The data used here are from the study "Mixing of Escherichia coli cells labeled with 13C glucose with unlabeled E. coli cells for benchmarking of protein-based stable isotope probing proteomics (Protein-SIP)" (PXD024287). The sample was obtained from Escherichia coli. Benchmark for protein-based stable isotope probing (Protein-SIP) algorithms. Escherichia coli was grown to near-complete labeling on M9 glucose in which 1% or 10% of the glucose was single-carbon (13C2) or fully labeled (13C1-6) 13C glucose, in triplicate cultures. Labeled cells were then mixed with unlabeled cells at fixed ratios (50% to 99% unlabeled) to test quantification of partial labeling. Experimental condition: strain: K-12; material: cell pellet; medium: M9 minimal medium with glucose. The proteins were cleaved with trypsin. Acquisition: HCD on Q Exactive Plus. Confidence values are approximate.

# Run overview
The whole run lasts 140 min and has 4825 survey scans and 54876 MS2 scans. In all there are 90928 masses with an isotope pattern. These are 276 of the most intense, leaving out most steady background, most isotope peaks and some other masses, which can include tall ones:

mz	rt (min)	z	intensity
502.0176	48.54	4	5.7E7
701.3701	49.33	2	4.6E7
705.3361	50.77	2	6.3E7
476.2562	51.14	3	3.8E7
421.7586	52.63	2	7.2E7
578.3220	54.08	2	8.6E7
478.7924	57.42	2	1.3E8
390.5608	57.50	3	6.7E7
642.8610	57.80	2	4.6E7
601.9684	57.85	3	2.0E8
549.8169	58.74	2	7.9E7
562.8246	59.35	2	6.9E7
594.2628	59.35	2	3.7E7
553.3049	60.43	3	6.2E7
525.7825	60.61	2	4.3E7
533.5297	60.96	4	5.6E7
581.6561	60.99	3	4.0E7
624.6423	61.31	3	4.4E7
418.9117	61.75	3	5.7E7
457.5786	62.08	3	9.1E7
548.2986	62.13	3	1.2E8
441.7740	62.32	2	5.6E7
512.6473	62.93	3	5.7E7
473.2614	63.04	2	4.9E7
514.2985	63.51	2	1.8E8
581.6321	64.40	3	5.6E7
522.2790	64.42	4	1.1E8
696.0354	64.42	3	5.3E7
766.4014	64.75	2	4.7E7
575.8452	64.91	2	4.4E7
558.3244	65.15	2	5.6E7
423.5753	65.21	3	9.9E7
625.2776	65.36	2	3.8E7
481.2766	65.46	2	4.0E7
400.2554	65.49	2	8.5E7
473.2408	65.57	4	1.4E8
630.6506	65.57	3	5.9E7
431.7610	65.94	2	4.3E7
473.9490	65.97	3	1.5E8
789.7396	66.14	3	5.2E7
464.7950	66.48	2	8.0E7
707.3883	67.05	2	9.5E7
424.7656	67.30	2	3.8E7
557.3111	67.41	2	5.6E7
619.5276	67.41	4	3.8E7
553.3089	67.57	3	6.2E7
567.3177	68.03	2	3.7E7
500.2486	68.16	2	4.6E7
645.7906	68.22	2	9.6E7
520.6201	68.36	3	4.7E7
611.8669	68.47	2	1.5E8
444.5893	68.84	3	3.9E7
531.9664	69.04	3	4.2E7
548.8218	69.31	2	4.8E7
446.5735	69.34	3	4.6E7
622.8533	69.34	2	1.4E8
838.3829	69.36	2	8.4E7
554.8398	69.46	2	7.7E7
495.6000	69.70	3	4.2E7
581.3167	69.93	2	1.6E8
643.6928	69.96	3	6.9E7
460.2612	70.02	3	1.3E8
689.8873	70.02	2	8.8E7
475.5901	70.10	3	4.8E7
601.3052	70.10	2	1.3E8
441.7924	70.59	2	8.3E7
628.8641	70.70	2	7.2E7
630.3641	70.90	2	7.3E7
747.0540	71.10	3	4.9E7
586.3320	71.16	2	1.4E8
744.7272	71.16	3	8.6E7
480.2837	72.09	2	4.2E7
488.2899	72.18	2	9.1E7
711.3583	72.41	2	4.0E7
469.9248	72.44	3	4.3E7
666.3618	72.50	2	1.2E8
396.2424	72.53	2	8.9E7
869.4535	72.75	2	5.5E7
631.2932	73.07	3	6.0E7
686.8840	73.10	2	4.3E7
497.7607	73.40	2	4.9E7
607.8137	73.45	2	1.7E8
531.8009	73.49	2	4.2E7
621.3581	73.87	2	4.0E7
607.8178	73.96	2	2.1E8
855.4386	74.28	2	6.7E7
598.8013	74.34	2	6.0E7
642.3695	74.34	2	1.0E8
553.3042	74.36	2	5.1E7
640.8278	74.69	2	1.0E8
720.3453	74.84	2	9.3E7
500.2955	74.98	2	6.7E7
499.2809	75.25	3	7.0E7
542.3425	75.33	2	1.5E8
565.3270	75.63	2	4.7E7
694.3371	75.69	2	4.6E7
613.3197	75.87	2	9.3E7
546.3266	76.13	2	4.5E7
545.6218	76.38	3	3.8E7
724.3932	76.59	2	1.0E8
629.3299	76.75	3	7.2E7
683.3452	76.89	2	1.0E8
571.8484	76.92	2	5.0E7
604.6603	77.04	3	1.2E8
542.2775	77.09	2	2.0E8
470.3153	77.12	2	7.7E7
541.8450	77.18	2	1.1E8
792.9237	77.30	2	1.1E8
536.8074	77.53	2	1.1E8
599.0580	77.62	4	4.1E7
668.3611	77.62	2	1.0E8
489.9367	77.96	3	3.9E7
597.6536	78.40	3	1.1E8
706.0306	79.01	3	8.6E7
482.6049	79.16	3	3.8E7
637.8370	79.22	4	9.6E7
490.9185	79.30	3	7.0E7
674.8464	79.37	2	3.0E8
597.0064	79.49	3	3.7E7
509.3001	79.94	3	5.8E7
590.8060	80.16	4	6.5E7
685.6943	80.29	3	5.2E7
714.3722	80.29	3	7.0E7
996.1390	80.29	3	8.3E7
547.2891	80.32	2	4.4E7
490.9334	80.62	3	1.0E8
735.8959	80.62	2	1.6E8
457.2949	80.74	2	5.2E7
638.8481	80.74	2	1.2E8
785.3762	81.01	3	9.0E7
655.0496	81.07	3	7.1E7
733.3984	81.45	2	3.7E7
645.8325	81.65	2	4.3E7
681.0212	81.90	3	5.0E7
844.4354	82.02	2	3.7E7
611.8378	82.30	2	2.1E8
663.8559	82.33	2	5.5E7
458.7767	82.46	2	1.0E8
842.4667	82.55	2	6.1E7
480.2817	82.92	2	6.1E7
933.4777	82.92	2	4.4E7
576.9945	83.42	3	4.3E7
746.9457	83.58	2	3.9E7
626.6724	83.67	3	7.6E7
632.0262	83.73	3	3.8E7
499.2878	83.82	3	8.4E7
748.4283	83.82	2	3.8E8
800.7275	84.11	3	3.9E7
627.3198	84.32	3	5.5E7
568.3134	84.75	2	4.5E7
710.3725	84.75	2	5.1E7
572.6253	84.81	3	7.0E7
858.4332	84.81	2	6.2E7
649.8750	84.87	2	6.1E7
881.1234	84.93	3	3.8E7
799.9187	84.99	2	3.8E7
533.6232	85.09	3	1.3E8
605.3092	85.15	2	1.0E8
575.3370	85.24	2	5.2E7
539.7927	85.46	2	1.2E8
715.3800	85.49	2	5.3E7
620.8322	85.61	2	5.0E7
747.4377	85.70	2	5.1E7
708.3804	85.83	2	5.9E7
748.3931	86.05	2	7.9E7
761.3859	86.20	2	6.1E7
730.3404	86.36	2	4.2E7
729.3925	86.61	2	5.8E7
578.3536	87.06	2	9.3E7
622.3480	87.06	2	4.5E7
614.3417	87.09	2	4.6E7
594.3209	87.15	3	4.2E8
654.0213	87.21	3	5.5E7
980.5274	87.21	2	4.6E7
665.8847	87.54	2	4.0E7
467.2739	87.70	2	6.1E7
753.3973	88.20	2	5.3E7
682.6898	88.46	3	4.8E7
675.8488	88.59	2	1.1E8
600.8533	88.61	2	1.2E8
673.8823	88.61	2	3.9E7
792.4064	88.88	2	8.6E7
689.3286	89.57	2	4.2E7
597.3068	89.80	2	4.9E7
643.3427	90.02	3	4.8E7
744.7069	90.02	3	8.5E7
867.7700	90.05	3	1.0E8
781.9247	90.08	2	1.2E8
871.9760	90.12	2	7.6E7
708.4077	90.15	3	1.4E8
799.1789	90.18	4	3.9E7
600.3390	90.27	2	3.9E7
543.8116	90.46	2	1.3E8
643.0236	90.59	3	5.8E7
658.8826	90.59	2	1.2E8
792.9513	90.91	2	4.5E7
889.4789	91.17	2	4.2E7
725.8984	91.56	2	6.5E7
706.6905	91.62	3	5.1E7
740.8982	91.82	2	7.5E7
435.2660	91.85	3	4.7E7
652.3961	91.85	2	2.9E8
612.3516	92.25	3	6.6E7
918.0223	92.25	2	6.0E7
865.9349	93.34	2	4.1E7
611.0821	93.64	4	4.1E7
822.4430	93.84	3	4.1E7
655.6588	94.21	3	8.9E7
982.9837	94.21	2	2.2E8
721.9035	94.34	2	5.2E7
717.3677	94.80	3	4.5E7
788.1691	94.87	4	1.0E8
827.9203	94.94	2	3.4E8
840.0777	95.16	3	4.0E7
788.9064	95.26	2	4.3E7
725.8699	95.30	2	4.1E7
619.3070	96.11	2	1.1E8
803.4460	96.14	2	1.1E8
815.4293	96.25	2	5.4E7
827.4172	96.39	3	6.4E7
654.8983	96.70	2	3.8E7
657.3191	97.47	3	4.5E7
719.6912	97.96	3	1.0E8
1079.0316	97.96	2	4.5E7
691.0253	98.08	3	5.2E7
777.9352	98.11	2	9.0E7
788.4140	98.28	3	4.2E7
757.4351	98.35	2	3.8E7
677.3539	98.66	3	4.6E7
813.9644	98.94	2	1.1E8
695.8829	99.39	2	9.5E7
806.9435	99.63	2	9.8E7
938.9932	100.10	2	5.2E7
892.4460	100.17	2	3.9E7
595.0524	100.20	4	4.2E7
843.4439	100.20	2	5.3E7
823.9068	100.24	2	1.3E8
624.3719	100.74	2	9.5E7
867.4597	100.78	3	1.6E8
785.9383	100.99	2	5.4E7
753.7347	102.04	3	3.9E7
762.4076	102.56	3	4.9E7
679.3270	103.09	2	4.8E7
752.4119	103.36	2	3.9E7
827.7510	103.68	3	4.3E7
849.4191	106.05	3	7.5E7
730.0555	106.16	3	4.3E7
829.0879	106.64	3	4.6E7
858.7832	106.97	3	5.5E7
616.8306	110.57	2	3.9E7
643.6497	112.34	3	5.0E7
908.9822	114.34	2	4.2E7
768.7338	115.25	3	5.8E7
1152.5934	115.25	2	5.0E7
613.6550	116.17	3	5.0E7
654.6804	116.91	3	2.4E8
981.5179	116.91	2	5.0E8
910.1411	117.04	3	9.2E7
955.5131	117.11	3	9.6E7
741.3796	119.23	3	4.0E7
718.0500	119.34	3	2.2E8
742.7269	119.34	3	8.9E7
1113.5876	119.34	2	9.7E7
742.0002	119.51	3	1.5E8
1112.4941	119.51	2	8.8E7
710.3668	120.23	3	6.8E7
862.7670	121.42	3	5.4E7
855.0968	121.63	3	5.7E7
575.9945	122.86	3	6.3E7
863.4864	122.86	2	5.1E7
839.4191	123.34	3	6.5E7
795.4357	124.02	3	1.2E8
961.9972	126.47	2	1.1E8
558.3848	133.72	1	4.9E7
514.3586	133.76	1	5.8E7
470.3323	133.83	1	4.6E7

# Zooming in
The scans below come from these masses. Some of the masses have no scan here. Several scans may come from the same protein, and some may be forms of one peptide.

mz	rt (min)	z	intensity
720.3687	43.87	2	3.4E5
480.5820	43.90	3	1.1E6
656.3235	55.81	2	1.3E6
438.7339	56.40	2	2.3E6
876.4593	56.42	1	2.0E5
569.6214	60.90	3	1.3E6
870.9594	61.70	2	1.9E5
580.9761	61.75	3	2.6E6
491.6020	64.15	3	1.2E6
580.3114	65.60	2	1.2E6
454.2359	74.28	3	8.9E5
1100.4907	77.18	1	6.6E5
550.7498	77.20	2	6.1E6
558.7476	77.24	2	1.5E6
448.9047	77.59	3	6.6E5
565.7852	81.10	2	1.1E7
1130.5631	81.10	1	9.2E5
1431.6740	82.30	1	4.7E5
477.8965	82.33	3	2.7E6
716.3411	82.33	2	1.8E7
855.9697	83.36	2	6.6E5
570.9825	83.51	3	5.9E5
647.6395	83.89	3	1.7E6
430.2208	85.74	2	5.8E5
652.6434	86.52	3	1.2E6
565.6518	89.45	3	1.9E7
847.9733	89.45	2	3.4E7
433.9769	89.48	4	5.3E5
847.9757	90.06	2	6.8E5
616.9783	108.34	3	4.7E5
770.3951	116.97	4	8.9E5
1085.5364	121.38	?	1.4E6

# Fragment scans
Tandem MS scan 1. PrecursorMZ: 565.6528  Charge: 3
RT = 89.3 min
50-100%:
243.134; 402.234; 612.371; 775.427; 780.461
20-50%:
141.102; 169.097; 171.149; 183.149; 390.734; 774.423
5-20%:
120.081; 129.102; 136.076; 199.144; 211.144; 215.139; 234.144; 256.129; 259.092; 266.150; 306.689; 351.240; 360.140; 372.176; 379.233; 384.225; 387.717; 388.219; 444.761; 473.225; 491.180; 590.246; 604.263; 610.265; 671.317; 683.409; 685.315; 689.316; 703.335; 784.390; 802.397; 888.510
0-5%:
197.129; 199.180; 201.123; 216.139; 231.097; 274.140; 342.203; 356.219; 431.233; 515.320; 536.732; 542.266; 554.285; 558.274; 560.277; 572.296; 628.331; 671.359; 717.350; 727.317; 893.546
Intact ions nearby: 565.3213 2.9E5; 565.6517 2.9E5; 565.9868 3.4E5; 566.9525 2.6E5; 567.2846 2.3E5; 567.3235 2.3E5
Fragment matches: y1-H2O (129.102) | int. PA-CO (141.102) | int. PA (169.097) | a2 (171.149) | int. LP-CO (183.149) | b2 (199.144) | int. LP (211.144) | int. EL-CO (215.139) | int. TE (231.097) | y2 (234.144) | int. EL (243.134) | int. PAS (256.129) | int. EE (259.092) | int. PAP (266.150) | y6++ (306.689) | y7++ (342.203) | int. ELL (356.219) | int. TEE (360.140) | int. EEL (372.176) | int. LPAP (379.233) | y4-H2O (384.225) | y8++ (390.734) | y4 (402.234) | b4 (431.233) | int. TEEL (473.225) | int. MTEE (491.180) | y5 (515.320) | b5-H2O (542.266) | b5 (560.277) | y6 (612.371) | y7 (683.409) | b6 (689.316) | y8 (780.461) | b7-H2O (784.390) | b7 (802.397) | y9 (893.546)
Best match: VVMTEELLPAPIPASK
Assignment confidence: 99%
Other possibilities: none

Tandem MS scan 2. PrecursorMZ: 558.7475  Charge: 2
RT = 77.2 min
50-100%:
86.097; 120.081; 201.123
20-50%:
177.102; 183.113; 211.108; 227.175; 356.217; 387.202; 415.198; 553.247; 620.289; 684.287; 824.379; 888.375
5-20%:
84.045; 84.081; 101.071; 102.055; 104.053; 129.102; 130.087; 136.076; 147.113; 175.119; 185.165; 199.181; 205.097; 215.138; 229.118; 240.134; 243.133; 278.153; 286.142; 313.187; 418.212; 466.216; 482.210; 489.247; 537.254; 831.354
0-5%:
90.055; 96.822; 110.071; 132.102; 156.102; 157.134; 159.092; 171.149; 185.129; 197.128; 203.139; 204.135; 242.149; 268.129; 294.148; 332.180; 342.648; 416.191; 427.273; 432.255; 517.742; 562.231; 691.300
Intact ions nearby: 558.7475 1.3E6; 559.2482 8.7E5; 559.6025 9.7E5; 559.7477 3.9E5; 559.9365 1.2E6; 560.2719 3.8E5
Fragment matches: imm(E-H2O) (84.045) | imm(K-NH3) (84.081) | a1 (102.055) | imm(M) (104.053) | imm(F) (120.081) | y1-H2O (129.102) | y1-NH3 (130.087) | y1 (147.113) | int. GF-CO (177.102) | a2 (201.123) | int. GF (205.097) | b2-H2O (211.108) | b2 (229.118) | b3-H2O (268.129) | y2 (278.153) | b3 (286.142) | y6++ (342.648) | b4-H2O (415.198) | y4 (466.216) | y5 (537.254) | b5-H2O (562.231) | y6-CH4SO (620.289) | y6 (684.287) | y8-CH4SO (824.379) | y7 (831.354) | y8 (888.375)
Best match: EVGFM[Oxidation]AGMMK
Assignment confidence: 40%
Other possibilities: EVGFMAGM[Oxidation]MK, 30%; EVGFMAGMM[Oxidation]K, 25%

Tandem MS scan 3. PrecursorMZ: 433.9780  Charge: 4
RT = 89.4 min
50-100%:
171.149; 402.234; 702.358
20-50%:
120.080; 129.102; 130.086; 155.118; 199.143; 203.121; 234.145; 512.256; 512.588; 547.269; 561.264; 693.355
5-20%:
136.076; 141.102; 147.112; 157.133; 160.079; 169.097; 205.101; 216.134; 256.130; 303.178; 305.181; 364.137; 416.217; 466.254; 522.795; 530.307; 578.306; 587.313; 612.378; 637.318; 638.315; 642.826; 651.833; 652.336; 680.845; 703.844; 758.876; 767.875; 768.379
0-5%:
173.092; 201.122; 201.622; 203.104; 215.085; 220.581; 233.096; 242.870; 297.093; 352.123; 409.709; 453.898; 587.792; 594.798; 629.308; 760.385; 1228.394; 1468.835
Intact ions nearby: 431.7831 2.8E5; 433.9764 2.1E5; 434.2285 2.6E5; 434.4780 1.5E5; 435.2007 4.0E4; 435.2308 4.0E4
Fragment matches: none made
Best match: no peptide assigned

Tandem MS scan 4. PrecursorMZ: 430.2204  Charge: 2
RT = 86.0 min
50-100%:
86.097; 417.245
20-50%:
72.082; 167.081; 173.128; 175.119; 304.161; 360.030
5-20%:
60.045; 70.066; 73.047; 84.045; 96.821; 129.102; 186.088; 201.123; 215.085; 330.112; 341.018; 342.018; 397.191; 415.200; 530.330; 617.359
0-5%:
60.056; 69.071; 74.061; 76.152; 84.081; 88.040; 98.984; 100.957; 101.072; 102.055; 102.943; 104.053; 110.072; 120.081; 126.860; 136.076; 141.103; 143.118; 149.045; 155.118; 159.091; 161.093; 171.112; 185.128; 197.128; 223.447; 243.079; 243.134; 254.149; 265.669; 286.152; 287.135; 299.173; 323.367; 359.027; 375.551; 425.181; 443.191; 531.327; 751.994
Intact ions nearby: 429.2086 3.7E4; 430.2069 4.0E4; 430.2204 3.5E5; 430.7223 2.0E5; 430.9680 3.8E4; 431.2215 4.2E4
Fragment matches: imm(S) (60.045) | a1 (84.045) | imm(L/I) (86.097) | imm(Q) (101.072) | imm(E) (102.055) | imm(M) (104.053) | int. SL-CO (173.128) | y1 (175.119) | int. SL (201.123) | a2 (215.085) | b2 (243.079) | int. LE (243.134) | y4++ (265.669) | y2-H2O (286.152) | y2-NH3 (287.135) | y2 (304.161) | b3 (330.112) | a4 (415.200) | y3 (417.245) | b4-H2O (425.181) | b4 (443.191) | y4 (530.330) | y5 (617.359)
Best match: [Gln->pyro-Glu]-QMSLLER
Assignment confidence: 99%
Other possibilities: none

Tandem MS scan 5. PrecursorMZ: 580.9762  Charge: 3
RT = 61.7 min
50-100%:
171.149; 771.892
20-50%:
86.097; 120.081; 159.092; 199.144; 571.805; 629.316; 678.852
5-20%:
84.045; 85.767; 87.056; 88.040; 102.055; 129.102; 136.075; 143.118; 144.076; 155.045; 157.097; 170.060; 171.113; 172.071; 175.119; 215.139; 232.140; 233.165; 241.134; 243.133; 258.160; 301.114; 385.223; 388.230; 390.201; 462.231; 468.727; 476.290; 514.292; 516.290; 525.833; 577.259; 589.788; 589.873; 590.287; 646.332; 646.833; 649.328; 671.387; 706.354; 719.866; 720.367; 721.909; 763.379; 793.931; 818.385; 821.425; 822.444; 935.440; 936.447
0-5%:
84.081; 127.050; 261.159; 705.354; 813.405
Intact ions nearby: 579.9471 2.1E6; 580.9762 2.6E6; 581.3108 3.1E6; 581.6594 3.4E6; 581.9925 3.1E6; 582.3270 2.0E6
Fragment matches: imm(Q-NH3) (84.045) | imm(L/I) (86.097) | imm(N) (87.056) | imm(D) (88.040) | imm(W) (159.092) | a2 (171.149) | y1 (175.119) | b2 (199.144) | b3 (385.223) | y3 (388.230) | y8++ (514.292) | y4 (516.290) | y9++ (571.805) | y10++ (629.316) | y11++ (678.852) | y12-NH3++ (763.379) | y12++ (771.892) | y13++ (821.425)
Best match: VVWVDDRNQIQVNR
Assignment confidence: 99%
Other possibilities: none
Probable second peptide in the scan: NGEFIEITEKDTEGR [z=3] - b2 (172.071) | y2 (232.140) | b3 (301.114) | y4 (462.231) | y5 (577.259) | y6 (705.354) | y8 (935.440)

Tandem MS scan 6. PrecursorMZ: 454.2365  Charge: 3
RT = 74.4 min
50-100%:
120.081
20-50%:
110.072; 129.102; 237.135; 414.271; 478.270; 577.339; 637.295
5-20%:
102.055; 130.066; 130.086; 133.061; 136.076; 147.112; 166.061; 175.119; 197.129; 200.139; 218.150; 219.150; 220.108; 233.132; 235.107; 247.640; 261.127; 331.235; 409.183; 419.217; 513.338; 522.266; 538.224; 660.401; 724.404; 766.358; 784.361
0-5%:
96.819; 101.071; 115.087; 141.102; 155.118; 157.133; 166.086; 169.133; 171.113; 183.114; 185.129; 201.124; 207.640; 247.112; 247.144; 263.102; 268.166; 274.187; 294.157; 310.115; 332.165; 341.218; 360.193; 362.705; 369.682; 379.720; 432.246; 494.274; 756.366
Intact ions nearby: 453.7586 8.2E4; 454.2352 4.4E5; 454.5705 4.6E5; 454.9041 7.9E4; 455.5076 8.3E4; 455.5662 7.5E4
Fragment matches: imm(H) (110.072) | imm(F) (120.081) | y1-H2O (129.102) | y1-NH3 (130.086) | y1 (147.112) | int. LA-CO (157.133) | int. LA (185.129) | y2-H2O (200.139) | y2-NH3 (201.124) | y2 (218.150) | int. FV-CO (219.150) | int. M[Oxidation]L-CO (233.132) | int. DF-CO (235.107) | b2 (237.135) | int. VM[Oxidation] (247.112) | int. FV (247.144) | int. M[Oxidation]L (261.127) | int. DF (263.102) | b3 (294.157) | int. HGD (310.115) | y3 (331.235) | int. M[Oxidation]LA (332.165) | int. VM[Oxidation]L (360.193) | y6++ (362.705) | b4 (409.183) | y4-CH4SO (414.271) | y4 (478.270) | a5 (494.274) | y5-CH4SO (513.338) | b5 (522.266) | y5 (577.339) | b6 (637.295) | y6 (724.404) | a7 (756.366) | b7-H2O (766.358) | b7 (784.361)
Best match: VHGDIDFVM[Oxidation]LAK
Assignment confidence: 99%
Other possibilities: none

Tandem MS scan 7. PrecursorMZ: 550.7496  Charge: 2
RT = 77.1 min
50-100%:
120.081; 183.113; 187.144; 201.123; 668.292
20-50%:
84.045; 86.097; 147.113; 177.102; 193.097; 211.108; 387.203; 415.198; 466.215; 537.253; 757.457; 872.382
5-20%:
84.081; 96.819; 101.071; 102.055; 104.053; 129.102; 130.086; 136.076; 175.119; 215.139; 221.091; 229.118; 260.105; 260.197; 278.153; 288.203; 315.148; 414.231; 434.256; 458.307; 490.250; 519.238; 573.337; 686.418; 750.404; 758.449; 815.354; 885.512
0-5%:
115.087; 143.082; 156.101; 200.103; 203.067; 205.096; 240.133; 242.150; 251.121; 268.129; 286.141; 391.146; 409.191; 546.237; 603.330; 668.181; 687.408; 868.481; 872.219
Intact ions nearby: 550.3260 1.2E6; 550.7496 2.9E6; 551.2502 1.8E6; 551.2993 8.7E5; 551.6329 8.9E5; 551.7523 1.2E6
Fragment matches: imm(E-H2O) (84.045) | imm(K-NH3) (84.081) | a1 (102.055) | imm(M) (104.053) | imm(F) (120.081) | y1-H2O (129.102) | y1-NH3 (130.086) | y1 (147.113) | int. GF-CO (177.102) | a2 (201.123) | int. GF (205.096) | b2-H2O (211.108) | b2 (229.118) | int. MAG (260.105) | b3-H2O (268.129) | y2 (278.153) | b3 (286.141) | int. MAGM (391.146) | y3 (409.191) | b4-H2O (415.198) | y4 (466.215) | y5 (537.253) | b5-H2O (546.237) | y6 (668.292) | y7 (815.354) | y8 (872.382)
Best match: EVGFMAGMMK
Assignment confidence: 99%
Other possibilities: none
Probable second peptide in the scan: TLQALDAVIR [z=2] - y1 (175.119) | b2 (215.139) | y2 (288.203) | b4 (414.231) | y4 (458.307) | y5 (573.337) | y6 (686.418) | y7 (757.457) | y8 (885.512)

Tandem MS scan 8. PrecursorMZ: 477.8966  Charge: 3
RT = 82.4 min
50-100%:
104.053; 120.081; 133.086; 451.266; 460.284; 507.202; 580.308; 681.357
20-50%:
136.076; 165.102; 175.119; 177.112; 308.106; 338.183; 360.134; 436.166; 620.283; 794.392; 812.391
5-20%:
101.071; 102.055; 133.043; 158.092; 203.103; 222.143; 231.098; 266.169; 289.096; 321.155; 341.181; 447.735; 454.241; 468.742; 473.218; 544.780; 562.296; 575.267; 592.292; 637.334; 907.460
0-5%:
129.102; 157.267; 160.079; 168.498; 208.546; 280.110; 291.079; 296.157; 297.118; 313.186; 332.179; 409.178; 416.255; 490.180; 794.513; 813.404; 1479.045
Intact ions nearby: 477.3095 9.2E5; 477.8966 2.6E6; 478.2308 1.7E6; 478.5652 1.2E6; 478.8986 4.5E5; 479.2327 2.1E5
Fragment matches: imm(Q) (101.071) | imm(E) (102.055) | imm(M) (104.053) | imm(F) (120.081) | imm(C(cam)) (133.043) | imm(Y) (136.076) | y1-NH3 (158.092) | y1 (175.119) | int. TE-CO (203.103) | int. TE (231.098) | a2 (280.110) | int. C[Carbamidomethyl]Q (289.096) | b2 (308.106) | int. QAL (313.186) | y2-NH3 (321.155) | y5-H2O++ (332.179) | y2 (338.183) | y5++ (341.181) | int. C[Carbamidomethyl]QA (360.134) | b3 (436.166) | y3 (451.266) | y7-H2O++ (454.241) | int. C[Carbamidomethyl]QAL (473.218) | b4-NH3 (490.180) | b4 (507.202) | y4-H2O (562.296) | y4 (580.308) | a5 (592.292) | b5 (620.283) | y5 (681.357) | y6-H2O (794.392) | y6 (812.391)
Best match: FC[Carbamidomethyl]QALMTELYR
Assignment confidence: 99%
Other possibilities: none

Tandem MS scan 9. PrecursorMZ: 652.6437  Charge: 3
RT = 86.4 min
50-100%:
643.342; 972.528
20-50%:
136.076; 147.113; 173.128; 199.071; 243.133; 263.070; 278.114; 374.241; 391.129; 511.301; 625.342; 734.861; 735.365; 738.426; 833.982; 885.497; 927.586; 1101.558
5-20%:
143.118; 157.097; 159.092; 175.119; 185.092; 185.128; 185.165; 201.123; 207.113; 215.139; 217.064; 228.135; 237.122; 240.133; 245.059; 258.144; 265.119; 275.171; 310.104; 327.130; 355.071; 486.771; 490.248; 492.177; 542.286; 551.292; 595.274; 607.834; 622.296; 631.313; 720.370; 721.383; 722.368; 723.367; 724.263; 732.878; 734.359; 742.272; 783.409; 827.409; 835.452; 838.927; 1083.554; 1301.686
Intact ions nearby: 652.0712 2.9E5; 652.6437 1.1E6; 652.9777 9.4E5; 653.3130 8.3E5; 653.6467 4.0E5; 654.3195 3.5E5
Fragment matches: imm(Y) (136.076) | y1 (147.113) | int. SL-CO (173.128) | b2-CH4SO (199.071) | int. SL (201.123) | int. LE-CO (215.139) | int. LN (228.135) | int. TY-CO (237.122) | int. LE (243.133) | b2-H2O (245.059) | y2-NH3 (258.144) | b2 (263.070) | int. TY (265.119) | y2 (275.171) | b3-CH4SO (327.130) | y3 (374.241) | b3 (391.129) | y8++ (486.771) | b4 (492.177) | y4 (511.301) | y9-H2O++ (542.286) | y9++ (551.292) | y10++ (607.834) | y5 (625.342) | prec-CH4SO+++ (631.313) | b6-H2O (724.263) | y12++ (732.878) | y6 (738.426) | b6 (742.272) | y13++ (783.409) | y14-NH3++ (838.927) | y7 (885.497) | y8 (972.528) | y9-H2O (1083.554) | y11 (1301.686)
Best match: M[Oxidation]DQTYSLESFLNHVQK
Assignment confidence: 99%
Other possibilities: none

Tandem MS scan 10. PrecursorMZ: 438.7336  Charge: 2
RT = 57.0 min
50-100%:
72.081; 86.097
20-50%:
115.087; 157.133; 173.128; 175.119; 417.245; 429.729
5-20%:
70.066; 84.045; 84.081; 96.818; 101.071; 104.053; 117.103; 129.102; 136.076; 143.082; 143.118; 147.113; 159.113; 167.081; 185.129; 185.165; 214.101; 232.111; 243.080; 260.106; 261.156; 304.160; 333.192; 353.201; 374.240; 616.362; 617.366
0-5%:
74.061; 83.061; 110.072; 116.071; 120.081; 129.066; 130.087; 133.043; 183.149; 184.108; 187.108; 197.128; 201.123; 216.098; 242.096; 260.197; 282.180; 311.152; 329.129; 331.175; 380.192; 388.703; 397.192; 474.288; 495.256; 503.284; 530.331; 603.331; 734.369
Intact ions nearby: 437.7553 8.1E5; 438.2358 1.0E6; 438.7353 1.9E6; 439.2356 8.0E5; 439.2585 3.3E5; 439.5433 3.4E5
Against scan 4, the neutral mass is about 17.03 Da heavier. The peaks in common include scan 4's y1, y2, y3, y4 and y5. Moved by the same mass: scan 4's b2 to 260.106.
Fragment matches: imm(E-H2O) (84.045) | imm(L/I) (86.097) | a1 (101.071) | imm(M) (104.053) | y1 (175.119) | a2 (232.111) | b2-H2O (242.096) | b2-NH3 (243.080) | b2 (260.106) | y2 (304.160) | b3-H2O (329.129) | y3 (417.245) | prec-H2O++ (429.729) | y4 (530.331) | y5 (617.366)
Best match: QMSLLER
Assignment confidence: 99%
Other possibilities: none
Probable second peptide in the scan: VC[Carbamidomethyl]LELGGK [z=2] - y1 (147.113) | y3 (261.156) | y4 (374.240) | y5 (503.284) | y6 (616.362)

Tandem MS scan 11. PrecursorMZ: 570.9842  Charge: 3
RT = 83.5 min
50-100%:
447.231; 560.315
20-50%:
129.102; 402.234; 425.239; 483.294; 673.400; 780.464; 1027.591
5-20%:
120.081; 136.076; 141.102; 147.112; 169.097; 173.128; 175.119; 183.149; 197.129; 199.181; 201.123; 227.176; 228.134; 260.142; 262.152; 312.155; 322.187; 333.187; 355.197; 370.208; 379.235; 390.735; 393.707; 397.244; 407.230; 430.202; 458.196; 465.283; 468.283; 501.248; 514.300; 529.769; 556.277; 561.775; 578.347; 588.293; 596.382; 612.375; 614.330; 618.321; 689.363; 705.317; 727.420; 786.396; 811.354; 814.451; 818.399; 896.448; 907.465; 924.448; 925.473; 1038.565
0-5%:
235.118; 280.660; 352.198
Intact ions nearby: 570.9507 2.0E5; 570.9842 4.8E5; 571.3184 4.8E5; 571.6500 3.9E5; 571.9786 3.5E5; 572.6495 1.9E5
Relative to scan 1, this peptide measures about 15.99 Da heavier. Recurring here: scan 1's y4, y6, y8 and y8++. Shifted by that mass: that scan's b4 to 447.231, b6 to 705.317, b7 to 818.399.
Fragment matches: y1-H2O (129.102) | y1 (147.112) | int. LPAP (379.235) | y8++ (390.735) | y4 (402.234) | b4 (447.231) | y6 (612.375) | b6 (705.317) | y8 (780.464) | b7 (818.399)
Best match: VVM[Oxidation]TEELLPAPIPASK
Assignment confidence: 90%
Other possibilities: none

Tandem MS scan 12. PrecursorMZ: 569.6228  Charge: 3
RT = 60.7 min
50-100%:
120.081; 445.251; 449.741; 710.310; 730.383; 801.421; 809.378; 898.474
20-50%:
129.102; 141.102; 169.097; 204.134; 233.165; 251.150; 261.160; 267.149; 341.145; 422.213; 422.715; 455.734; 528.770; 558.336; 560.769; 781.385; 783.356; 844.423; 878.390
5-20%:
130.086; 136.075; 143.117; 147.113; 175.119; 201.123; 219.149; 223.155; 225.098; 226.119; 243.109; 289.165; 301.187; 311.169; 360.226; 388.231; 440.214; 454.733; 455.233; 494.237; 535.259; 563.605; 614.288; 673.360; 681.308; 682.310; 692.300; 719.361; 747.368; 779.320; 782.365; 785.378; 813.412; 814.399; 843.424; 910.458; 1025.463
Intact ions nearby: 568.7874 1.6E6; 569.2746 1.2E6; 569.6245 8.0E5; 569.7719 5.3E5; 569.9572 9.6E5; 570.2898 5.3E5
Fragment matches: int. PA-CO (141.102) | int. PA (169.097) | y1 (175.119) | a2 (223.155) | int. PAG (226.119) | b2 (251.150) | y3 (289.165) | int. PAGD (341.145) | y4 (388.231) | y5 (445.251) | y10++ (449.741) | b5 (494.237) | y6 (558.336) | y7 (673.360) | b7-H2O (692.300) | b7 (710.310) | y8 (730.383) | a8 (781.385) | y9 (801.421) | b8 (809.378) | y10 (898.474)
Best match: HLGADTDVPAGDIGVGGR
Assignment confidence: 99%
Other possibilities: none

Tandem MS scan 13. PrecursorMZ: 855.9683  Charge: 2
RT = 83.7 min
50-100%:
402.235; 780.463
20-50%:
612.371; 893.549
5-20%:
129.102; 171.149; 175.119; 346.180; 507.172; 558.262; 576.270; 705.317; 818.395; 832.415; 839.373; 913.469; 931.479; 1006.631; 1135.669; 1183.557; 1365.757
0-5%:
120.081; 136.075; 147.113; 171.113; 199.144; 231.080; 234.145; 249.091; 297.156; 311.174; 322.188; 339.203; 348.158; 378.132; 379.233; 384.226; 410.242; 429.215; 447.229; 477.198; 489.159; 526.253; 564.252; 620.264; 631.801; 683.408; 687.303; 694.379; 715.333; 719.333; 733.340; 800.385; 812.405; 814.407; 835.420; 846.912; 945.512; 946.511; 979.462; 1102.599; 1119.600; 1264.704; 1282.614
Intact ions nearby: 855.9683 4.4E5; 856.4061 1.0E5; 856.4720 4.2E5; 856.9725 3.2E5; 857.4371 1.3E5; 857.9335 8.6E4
The same neutral mass as scan 11, at another charge and at about the same time. The peaks in common include that scan's b4, b6, b7, y1, y4, y6 and y8.
Fragment matches: y1-H2O (129.102) | y1 (147.113) | a2 (171.149) | b2 (199.144) | int. M[Oxidation]T-H2O (231.080) | y2 (234.145) | int. M[Oxidation]T (249.091) | b3 (346.180) | int. VM[Oxidation]T (348.158) | int. M[Oxidation]TE (378.132) | int. LPAP (379.233) | y4-H2O (384.226) | y4 (402.235) | b4-H2O (429.215) | b4 (447.229) | int. VM[Oxidation]TE (477.198) | int. M[Oxidation]TEE (507.172) | b5-H2O (558.262) | b5 (576.270) | y6 (612.371) | y7 (683.408) | b6-H2O (687.303) | b6 (705.317) | y8 (780.463) | b7-H2O (800.385) | b7 (818.395) | y9 (893.549) | b8-H2O (913.469) | b8 (931.479) | y10 (1006.631) | y11 (1135.669) | y12 (1264.704) | y13 (1365.757)
Best match: VVM[Oxidation]TEELLPAPIPASK
Assignment confidence: 99%
Other possibilities: none

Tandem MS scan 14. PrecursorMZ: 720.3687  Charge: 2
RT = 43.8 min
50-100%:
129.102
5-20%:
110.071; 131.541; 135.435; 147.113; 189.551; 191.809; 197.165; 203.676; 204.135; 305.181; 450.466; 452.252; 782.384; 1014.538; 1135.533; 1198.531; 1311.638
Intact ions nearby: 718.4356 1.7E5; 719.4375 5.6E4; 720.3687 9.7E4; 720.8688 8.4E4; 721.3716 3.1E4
Fragment matches: y1-H2O (129.102) | y1 (147.113) | y2 (204.135) | y3 (305.181) | y4 (452.252) | y7 (782.384) | y12 (1311.638)
Best match: KLSNNTAC[Carbamidomethyl]VFTGK
Assignment confidence: 99%
Other possibilities: none

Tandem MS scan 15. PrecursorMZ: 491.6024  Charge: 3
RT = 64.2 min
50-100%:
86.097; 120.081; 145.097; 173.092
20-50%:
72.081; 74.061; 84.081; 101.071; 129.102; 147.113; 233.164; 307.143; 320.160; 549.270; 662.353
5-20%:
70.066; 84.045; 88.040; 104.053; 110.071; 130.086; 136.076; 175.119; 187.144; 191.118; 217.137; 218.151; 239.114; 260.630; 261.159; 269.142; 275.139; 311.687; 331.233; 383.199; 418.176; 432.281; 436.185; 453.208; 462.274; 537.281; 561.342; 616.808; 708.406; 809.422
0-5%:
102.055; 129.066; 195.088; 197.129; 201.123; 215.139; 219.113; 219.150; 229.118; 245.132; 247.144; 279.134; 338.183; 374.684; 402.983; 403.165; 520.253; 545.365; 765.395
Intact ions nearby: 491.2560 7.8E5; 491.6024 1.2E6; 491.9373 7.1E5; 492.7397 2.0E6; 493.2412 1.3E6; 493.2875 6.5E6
Against scan 6, this peptide measures about 112.10 Da heavier. Recurring here: that scan's y1, y2 and y3.
Fragment matches: imm(V) (72.081) | y1++ (74.061) | imm(K-NH3) (84.081) | imm(L/I) (86.097) | imm(D) (88.040) | imm(M) (104.053) | imm(H) (110.071) | imm(F) (120.081) | y1-H2O (129.102) | y1-NH3 (130.086) | y1 (147.113) | y2-NH3 (201.123) | y2 (218.151) | b5-NH3++ (260.630) | b5++ (269.142) | y3 (331.233) | b7-NH3++ (374.684) | b7++ (383.199) | y4 (462.274) | b5-NH3 (520.253) | b5 (537.281) | y5 (561.342) | y6 (708.406) | b7 (765.395)
Best match: KVHGDIDFVMLAK
Assignment confidence: 99%
Other possibilities: none
Probable second peptide in the scan: TAFILEC[Carbamidomethyl]K [z=2] - b2 (173.092) | y2 (307.143) | b3 (320.160) | y3 (436.185) | y4 (549.270) | y5 (662.353) | y6 (809.422)

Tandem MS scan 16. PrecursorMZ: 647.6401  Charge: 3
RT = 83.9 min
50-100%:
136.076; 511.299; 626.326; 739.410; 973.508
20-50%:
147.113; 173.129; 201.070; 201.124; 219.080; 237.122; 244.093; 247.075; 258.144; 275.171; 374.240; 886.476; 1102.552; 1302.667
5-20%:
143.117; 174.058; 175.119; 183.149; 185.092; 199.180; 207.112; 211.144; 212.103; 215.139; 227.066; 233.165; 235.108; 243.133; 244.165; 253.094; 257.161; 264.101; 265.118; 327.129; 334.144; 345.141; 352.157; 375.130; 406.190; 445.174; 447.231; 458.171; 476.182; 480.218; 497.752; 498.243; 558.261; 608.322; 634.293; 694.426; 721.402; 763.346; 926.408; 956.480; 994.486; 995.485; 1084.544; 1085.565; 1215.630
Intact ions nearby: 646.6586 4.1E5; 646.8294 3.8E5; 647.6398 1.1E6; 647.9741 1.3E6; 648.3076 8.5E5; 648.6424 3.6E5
Relative to scan 9, the neutral mass is about 15.01 Da lighter. Shared peaks include that scan's y1, y2, y3 and y4.
Fragment matches: imm(Y) (136.076) | y1 (147.113) | int. SL-CO (173.129) | int. SL (201.124) | int. SF-CO (207.112) | int. LE-CO (215.139) | a2 (219.080) | int. SF (235.108) | int. TY-CO (237.122) | int. LE (243.133) | int. DQ (244.093) | b2 (247.075) | int. N[Deamidated]H (253.094) | y2-H2O (257.161) | y2-NH3 (258.144) | int. TY (265.118) | y2 (275.171) | int. DQT-H2O (327.129) | int. DQT (345.141) | y3 (374.240) | b3 (375.130) | b4-H2O (458.171) | b4 (476.182) | int. N[Deamidated]HVQ (480.218) | y4 (511.299) | y10++ (608.322) | y5 (626.326) | y6 (739.410) | y7 (886.476) | y8-NH3 (956.480) | y8 (973.508) | y9-H2O (1084.544) | y9 (1102.552) | y10 (1215.630) | y11 (1302.667)
Best match: MDQTYSLESFLN[Deamidated]HVQK
Assignment confidence: 99%
Other possibilities: none

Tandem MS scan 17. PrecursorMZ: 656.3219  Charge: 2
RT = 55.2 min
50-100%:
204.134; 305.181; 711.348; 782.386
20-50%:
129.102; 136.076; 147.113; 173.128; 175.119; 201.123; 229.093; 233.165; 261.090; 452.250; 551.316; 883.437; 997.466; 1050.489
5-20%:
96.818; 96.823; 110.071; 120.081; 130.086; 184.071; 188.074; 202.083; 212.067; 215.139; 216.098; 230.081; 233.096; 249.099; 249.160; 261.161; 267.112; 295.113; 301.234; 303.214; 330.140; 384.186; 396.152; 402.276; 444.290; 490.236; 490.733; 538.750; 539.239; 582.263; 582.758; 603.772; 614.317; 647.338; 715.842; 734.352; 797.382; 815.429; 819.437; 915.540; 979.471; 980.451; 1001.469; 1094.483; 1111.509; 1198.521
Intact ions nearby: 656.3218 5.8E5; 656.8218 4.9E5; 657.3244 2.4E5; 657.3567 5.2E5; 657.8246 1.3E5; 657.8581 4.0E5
Against scan 14, this peptide measures about 128.09 Da lighter. Shared peaks include that scan's y1, y2, y3, y4 and y7.
Fragment matches: imm(F) (120.081) | y1-H2O (129.102) | y1-NH3 (130.086) | y1 (147.113) | a2 (173.128) | int. SN-H2O (184.071) | b2 (201.123) | int. SN (202.083) | y2 (204.134) | int. NT (216.098) | int. NN (229.093) | y3 (305.181) | int. NNT (330.140) | y4 (452.250) | y9-H2O++ (490.236) | y9-NH3++ (490.733) | y5 (551.316) | y6 (711.348) | y7 (782.386) | y8 (883.437) | y9-H2O (979.471) | y9-NH3 (980.451) | y10-NH3 (1094.483) | y10 (1111.509)
Best match: LSNNTAC[Carbamidomethyl]VFTGK
Assignment confidence: 99%
Other possibilities: none

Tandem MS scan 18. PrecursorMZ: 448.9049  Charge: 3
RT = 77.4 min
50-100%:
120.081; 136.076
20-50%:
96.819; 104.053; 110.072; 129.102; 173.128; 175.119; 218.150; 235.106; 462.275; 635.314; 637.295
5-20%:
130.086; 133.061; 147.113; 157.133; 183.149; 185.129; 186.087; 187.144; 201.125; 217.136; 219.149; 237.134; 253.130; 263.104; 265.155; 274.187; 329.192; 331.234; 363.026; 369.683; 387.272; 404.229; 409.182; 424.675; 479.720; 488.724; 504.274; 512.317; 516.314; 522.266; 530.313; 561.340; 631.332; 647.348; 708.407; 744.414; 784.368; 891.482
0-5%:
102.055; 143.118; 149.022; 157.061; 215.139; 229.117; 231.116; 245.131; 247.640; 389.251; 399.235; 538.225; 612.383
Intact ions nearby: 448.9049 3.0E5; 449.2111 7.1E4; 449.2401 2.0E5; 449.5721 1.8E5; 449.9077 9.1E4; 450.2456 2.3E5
Relative to scan 6, this peptide measures about 15.99 Da lighter. The peaks in common include that scan's b2, b4, b5, b6, b7, y1, y2 and y3. Moved by the same mass: scan 6's y4 to 462.275, y5 to 561.340, y6 to 708.407.
Fragment matches: imm(M) (104.053) | imm(H) (110.072) | imm(F) (120.081) | y1-H2O (129.102) | y1-NH3 (130.086) | y1 (147.113) | int. LA-CO (157.133) | int. LA (185.129) | y2-NH3 (201.125) | int. ML-CO (217.136) | y2 (218.150) | int. DI (229.117) | int. VM (231.116) | int. DF-CO (235.106) | b2 (237.134) | int. ML (245.131) | int. DF (263.104) | y3 (331.234) | b4 (409.182) | y4 (462.275) | b5 (522.266) | y5 (561.340) | b6 (637.295) | y6 (708.407) | b7 (784.368)
Best match: VHGDIDFVMLAK
Assignment confidence: 99%
Other possibilities: none

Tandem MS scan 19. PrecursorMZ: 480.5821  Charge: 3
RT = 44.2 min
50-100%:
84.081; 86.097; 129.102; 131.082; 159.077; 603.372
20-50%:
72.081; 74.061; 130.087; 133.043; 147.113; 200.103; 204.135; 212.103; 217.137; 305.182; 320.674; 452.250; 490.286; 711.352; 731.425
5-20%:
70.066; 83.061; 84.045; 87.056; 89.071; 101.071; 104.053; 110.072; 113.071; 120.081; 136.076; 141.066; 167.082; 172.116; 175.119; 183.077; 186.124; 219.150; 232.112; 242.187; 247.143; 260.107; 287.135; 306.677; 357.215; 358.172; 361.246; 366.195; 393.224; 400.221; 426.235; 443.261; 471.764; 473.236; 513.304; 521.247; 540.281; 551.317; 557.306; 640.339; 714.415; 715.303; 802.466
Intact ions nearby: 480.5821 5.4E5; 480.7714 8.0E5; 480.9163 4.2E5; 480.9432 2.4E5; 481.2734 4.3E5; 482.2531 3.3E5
Same neutral mass as scan 14, at another charge and at about the same time. Shared peaks include that scan's y1, y2, y3 and y4.
Fragment matches: imm(V) (72.081) | y1++ (74.061) | imm(K-NH3) (84.081) | imm(L/I) (86.097) | imm(N) (87.056) | imm(F) (120.081) | y1-H2O (129.102) | y1-NH3 (130.087) | imm(C(cam)) (133.043) | y1 (147.113) | y2-H2O (186.124) | y2 (204.135) | b2 (242.187) | int. NTA (287.135) | y3 (305.182) | b6-H2O++ (320.674) | b4-NH3 (426.235) | b4 (443.261) | y4 (452.250) | b5-NH3 (540.281) | y5 (551.317) | b5 (557.306) | b6-H2O (640.339) | y6 (711.352)
Best match: KLSNNTAC[Carbamidomethyl]VFTGK
Assignment confidence: 99%
Other possibilities: none
Probable second peptide in the scan: ASAQLETIK [z=2] - b2 (159.077) | b4 (358.172) | y3 (361.246) | y4 (490.286) | y5 (603.372) | y7 (802.466)

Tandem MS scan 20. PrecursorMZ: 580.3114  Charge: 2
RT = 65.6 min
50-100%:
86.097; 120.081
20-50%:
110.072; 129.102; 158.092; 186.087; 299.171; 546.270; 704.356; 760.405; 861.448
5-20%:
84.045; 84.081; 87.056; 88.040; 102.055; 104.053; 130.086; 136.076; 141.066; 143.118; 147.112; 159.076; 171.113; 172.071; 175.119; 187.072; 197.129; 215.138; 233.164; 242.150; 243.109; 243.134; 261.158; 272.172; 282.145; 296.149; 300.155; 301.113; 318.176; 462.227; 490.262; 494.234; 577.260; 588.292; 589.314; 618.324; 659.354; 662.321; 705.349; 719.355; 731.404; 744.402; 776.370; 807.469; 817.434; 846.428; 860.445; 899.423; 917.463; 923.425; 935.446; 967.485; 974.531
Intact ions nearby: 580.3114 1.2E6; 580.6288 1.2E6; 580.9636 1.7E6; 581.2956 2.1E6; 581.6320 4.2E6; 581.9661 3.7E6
Fragment matches: imm(K-NH3) (84.081) | imm(L/I) (86.097) | a1 (87.056) | imm(M) (104.053) | y1-H2O (129.102) | y1-NH3 (130.086) | y1 (147.112) | a2 (158.092) | int. GGG (172.071) | b2 (186.087) | y3 (261.158) | b3-NH3 (282.145) | b3 (299.171) | y4 (318.176) | y6 (546.270) | y7 (659.354) | y8 (760.405) | y9 (861.448) | y10 (974.531)
Best match: NALTTLPMGGGK
Assignment confidence: 99%
Other possibilities: none
Probable second peptide in the scan: LHGGEPANFLDVGGGATK [z=3] - y6 (490.262) | b5 (494.234) | b7 (662.321) | y8 (704.356) | b8 (776.370)

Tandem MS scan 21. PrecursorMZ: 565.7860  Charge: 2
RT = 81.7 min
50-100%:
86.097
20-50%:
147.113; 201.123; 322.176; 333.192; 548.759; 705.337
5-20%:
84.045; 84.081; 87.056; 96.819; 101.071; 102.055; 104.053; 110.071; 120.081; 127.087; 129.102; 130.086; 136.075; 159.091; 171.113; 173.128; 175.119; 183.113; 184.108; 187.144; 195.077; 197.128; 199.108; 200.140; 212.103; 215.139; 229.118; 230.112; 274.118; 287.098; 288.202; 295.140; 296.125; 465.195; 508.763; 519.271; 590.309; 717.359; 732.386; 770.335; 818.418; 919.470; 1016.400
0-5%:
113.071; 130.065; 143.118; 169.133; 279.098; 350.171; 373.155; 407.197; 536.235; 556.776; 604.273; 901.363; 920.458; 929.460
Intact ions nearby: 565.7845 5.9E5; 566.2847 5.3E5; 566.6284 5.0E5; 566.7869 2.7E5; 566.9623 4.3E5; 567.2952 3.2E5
Fragment matches: imm(K-NH3) (84.081) | imm(L/I) (86.097) | a1 (87.056) | y1-H2O (129.102) | y1-NH3 (130.086) | y1 (147.113) | imm(W) (159.091) | int. PT-CO (171.113) | a2 (184.108) | int. TI-CO (187.144) | b2-NH3 (195.077) | int. TI-H2O (197.128) | int. PT (199.108) | int. ID-CO (201.123) | b2 (212.103) | int. TI (215.139) | int. ID (229.118) | b3-H2O (295.140) | b3-NH3 (296.125) | y2 (333.192) | y8++ (508.763) | y3 (519.271) | prec-H2O++ (556.776) | y4 (590.309) | y5 (705.337) | y6 (818.418) | y7 (919.470)
Best match: NPTIDAWWK
Assignment confidence: 99%
Other possibilities: none

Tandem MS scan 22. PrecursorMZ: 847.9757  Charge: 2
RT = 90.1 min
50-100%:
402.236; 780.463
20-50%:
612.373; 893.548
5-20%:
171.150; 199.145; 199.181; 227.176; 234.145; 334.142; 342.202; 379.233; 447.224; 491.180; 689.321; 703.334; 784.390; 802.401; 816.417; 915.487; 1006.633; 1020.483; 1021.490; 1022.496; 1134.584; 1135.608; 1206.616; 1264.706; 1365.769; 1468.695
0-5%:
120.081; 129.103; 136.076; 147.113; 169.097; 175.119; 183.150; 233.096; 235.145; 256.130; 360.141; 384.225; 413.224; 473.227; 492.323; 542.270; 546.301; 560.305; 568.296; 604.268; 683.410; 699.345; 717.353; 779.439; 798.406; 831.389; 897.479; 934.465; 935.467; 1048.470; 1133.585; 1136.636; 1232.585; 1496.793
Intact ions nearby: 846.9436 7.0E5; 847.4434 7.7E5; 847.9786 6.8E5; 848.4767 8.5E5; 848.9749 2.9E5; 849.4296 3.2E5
Same neutral mass as scan 1, in a different charge state. Recurring here: that scan's b6, b7, y2, y4, y6, y7, y8 and y9.
Fragment matches: y1-H2O (129.103) | y1 (147.113) | int. PA (169.097) | a2 (171.150) | b2 (199.145) | int. LL-CO (199.181) | int. LL (227.176) | int. MT (233.096) | y2 (234.145) | int. PAS (256.130) | int. TEE (360.141) | int. LPAP (379.233) | y4-H2O (384.225) | y4 (402.236) | b4-H2O (413.224) | int. TEEL (473.227) | int. MTEE (491.180) | b5-H2O (542.270) | y6 (612.373) | y7 (683.410) | b6 (689.321) | y8 (780.463) | b7-H2O (784.390) | b7 (802.401) | y9 (893.548) | b8-H2O (897.479) | b8 (915.487) | y10 (1006.633) | y12 (1264.706) | y13 (1365.769) | y14 (1496.793)
Best match: VVMTEELLPAPIPASK
Assignment confidence: 99%
Other possibilities: none

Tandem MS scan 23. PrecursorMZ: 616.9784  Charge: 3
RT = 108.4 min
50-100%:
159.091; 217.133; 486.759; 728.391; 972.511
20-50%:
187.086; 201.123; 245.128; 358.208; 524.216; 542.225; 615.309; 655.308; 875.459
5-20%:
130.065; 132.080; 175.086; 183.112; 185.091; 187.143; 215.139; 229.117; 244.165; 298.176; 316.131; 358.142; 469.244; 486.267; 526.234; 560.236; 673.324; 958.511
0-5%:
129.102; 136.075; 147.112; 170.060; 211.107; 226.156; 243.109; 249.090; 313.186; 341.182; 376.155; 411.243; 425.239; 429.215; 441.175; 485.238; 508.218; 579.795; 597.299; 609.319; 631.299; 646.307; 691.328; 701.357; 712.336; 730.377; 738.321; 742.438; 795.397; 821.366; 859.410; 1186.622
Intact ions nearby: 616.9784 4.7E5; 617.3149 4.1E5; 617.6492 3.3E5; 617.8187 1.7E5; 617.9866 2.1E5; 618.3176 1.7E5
Fragment matches: y1-H2O (129.102) | y1 (147.112) | imm(W) (159.091) | int. TL-CO (187.143) | a2 (201.123) | b2-H2O (211.107) | int. TL (215.139) | int. PF-CO (217.133) | y2-H2O (226.156) | b2 (229.117) | int. QN (243.109) | y2 (244.165) | int. PF (245.128) | int. M[Oxidation]T (249.090) | y3-NH3 (341.182) | b3-H2O (358.142) | y3 (358.208) | b3 (376.155) | y4-NH3 (469.244) | int. LEQN (485.238) | y4 (486.267) | y8++ (486.759) | b5-H2O (560.236) | y9++ (579.795) | y5-H2O (597.299) | y5 (615.309) | b6-H2O (673.324) | b6 (691.328) | y6 (728.391) | y7 (875.459) | y8 (972.511)
Best match: EVM[Oxidation]TTLWPFLEQNPK
Assignment confidence: 99%
Other possibilities: none

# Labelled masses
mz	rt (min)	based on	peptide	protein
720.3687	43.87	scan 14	KLSNNTAC[Carbamidomethyl]VFTGK	gdhA
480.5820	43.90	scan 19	KLSNNTAC[Carbamidomethyl]VFTGK	gdhA
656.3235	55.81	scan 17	LSNNTAC[Carbamidomethyl]VFTGK	gdhA
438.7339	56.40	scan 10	QMSLLER	gdhA
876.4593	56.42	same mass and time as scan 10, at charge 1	QMSLLER	gdhA
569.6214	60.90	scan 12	HLGADTDVPAGDIGVGGR	gdhA
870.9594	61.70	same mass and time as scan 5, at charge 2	VVWVDDRNQIQVNR	gdhA
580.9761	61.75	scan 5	VVWVDDRNQIQVNR	gdhA
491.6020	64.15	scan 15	KVHGDIDFVMLAK	entB
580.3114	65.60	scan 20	NALTTLPMGGGK	gdhA
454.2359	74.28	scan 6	VHGDIDFVM[Oxidation]LAK	entB
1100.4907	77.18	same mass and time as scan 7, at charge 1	EVGFMAGMMK	gdhA
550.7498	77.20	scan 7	EVGFMAGMMK	gdhA
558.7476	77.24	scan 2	EVGFM[Oxidation]AGMMK (site uncertain)	gdhA
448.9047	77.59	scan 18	VHGDIDFVMLAK	entB
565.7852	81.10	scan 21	NPTIDAWWK	entB
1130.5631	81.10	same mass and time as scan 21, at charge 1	NPTIDAWWK	entB
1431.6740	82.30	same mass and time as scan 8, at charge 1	FC[Carbamidomethyl]QALMTELYR	gdhA
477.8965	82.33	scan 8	FC[Carbamidomethyl]QALMTELYR	gdhA
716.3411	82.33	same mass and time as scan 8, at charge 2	FC[Carbamidomethyl]QALMTELYR	gdhA
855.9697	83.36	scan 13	VVM[Oxidation]TEELLPAPIPASK	entB
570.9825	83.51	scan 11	VVM[Oxidation]TEELLPAPIPASK	entB
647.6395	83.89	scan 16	MDQTYSLESFLN[Deamidated]HVQK	gdhA
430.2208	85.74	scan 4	[Gln->pyro-Glu]-QMSLLER	gdhA
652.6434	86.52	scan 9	M[Oxidation]DQTYSLESFLNHVQK	gdhA
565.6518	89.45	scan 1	VVMTEELLPAPIPASK	entB
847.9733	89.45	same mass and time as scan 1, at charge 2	VVMTEELLPAPIPASK	entB
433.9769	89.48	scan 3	no label	-
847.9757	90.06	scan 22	VVMTEELLPAPIPASK	entB
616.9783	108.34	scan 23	EVM[Oxidation]TTLWPFLEQNPK	gdhA
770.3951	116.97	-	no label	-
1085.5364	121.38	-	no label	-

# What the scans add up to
- Scans 1, 6, 11, 13, 15, 18, 21 and 22: 4 peptides of Enterobactin synthase component B (entB, P0ADI5). These scans cover residues 200-215 and 257-278 of its 285 residues.
- Scans 2, 4, 5, 7, 8, 9, 10, 12, 14, 16, 17, 19, 20 and 23: 10 peptides of NADP-specific glutamate dehydrogenase (gdhA, P00370). These scans cover residues 1-16, 30-44, 47-53, 65-78, 117-128 and 146-197 of its 447 residues.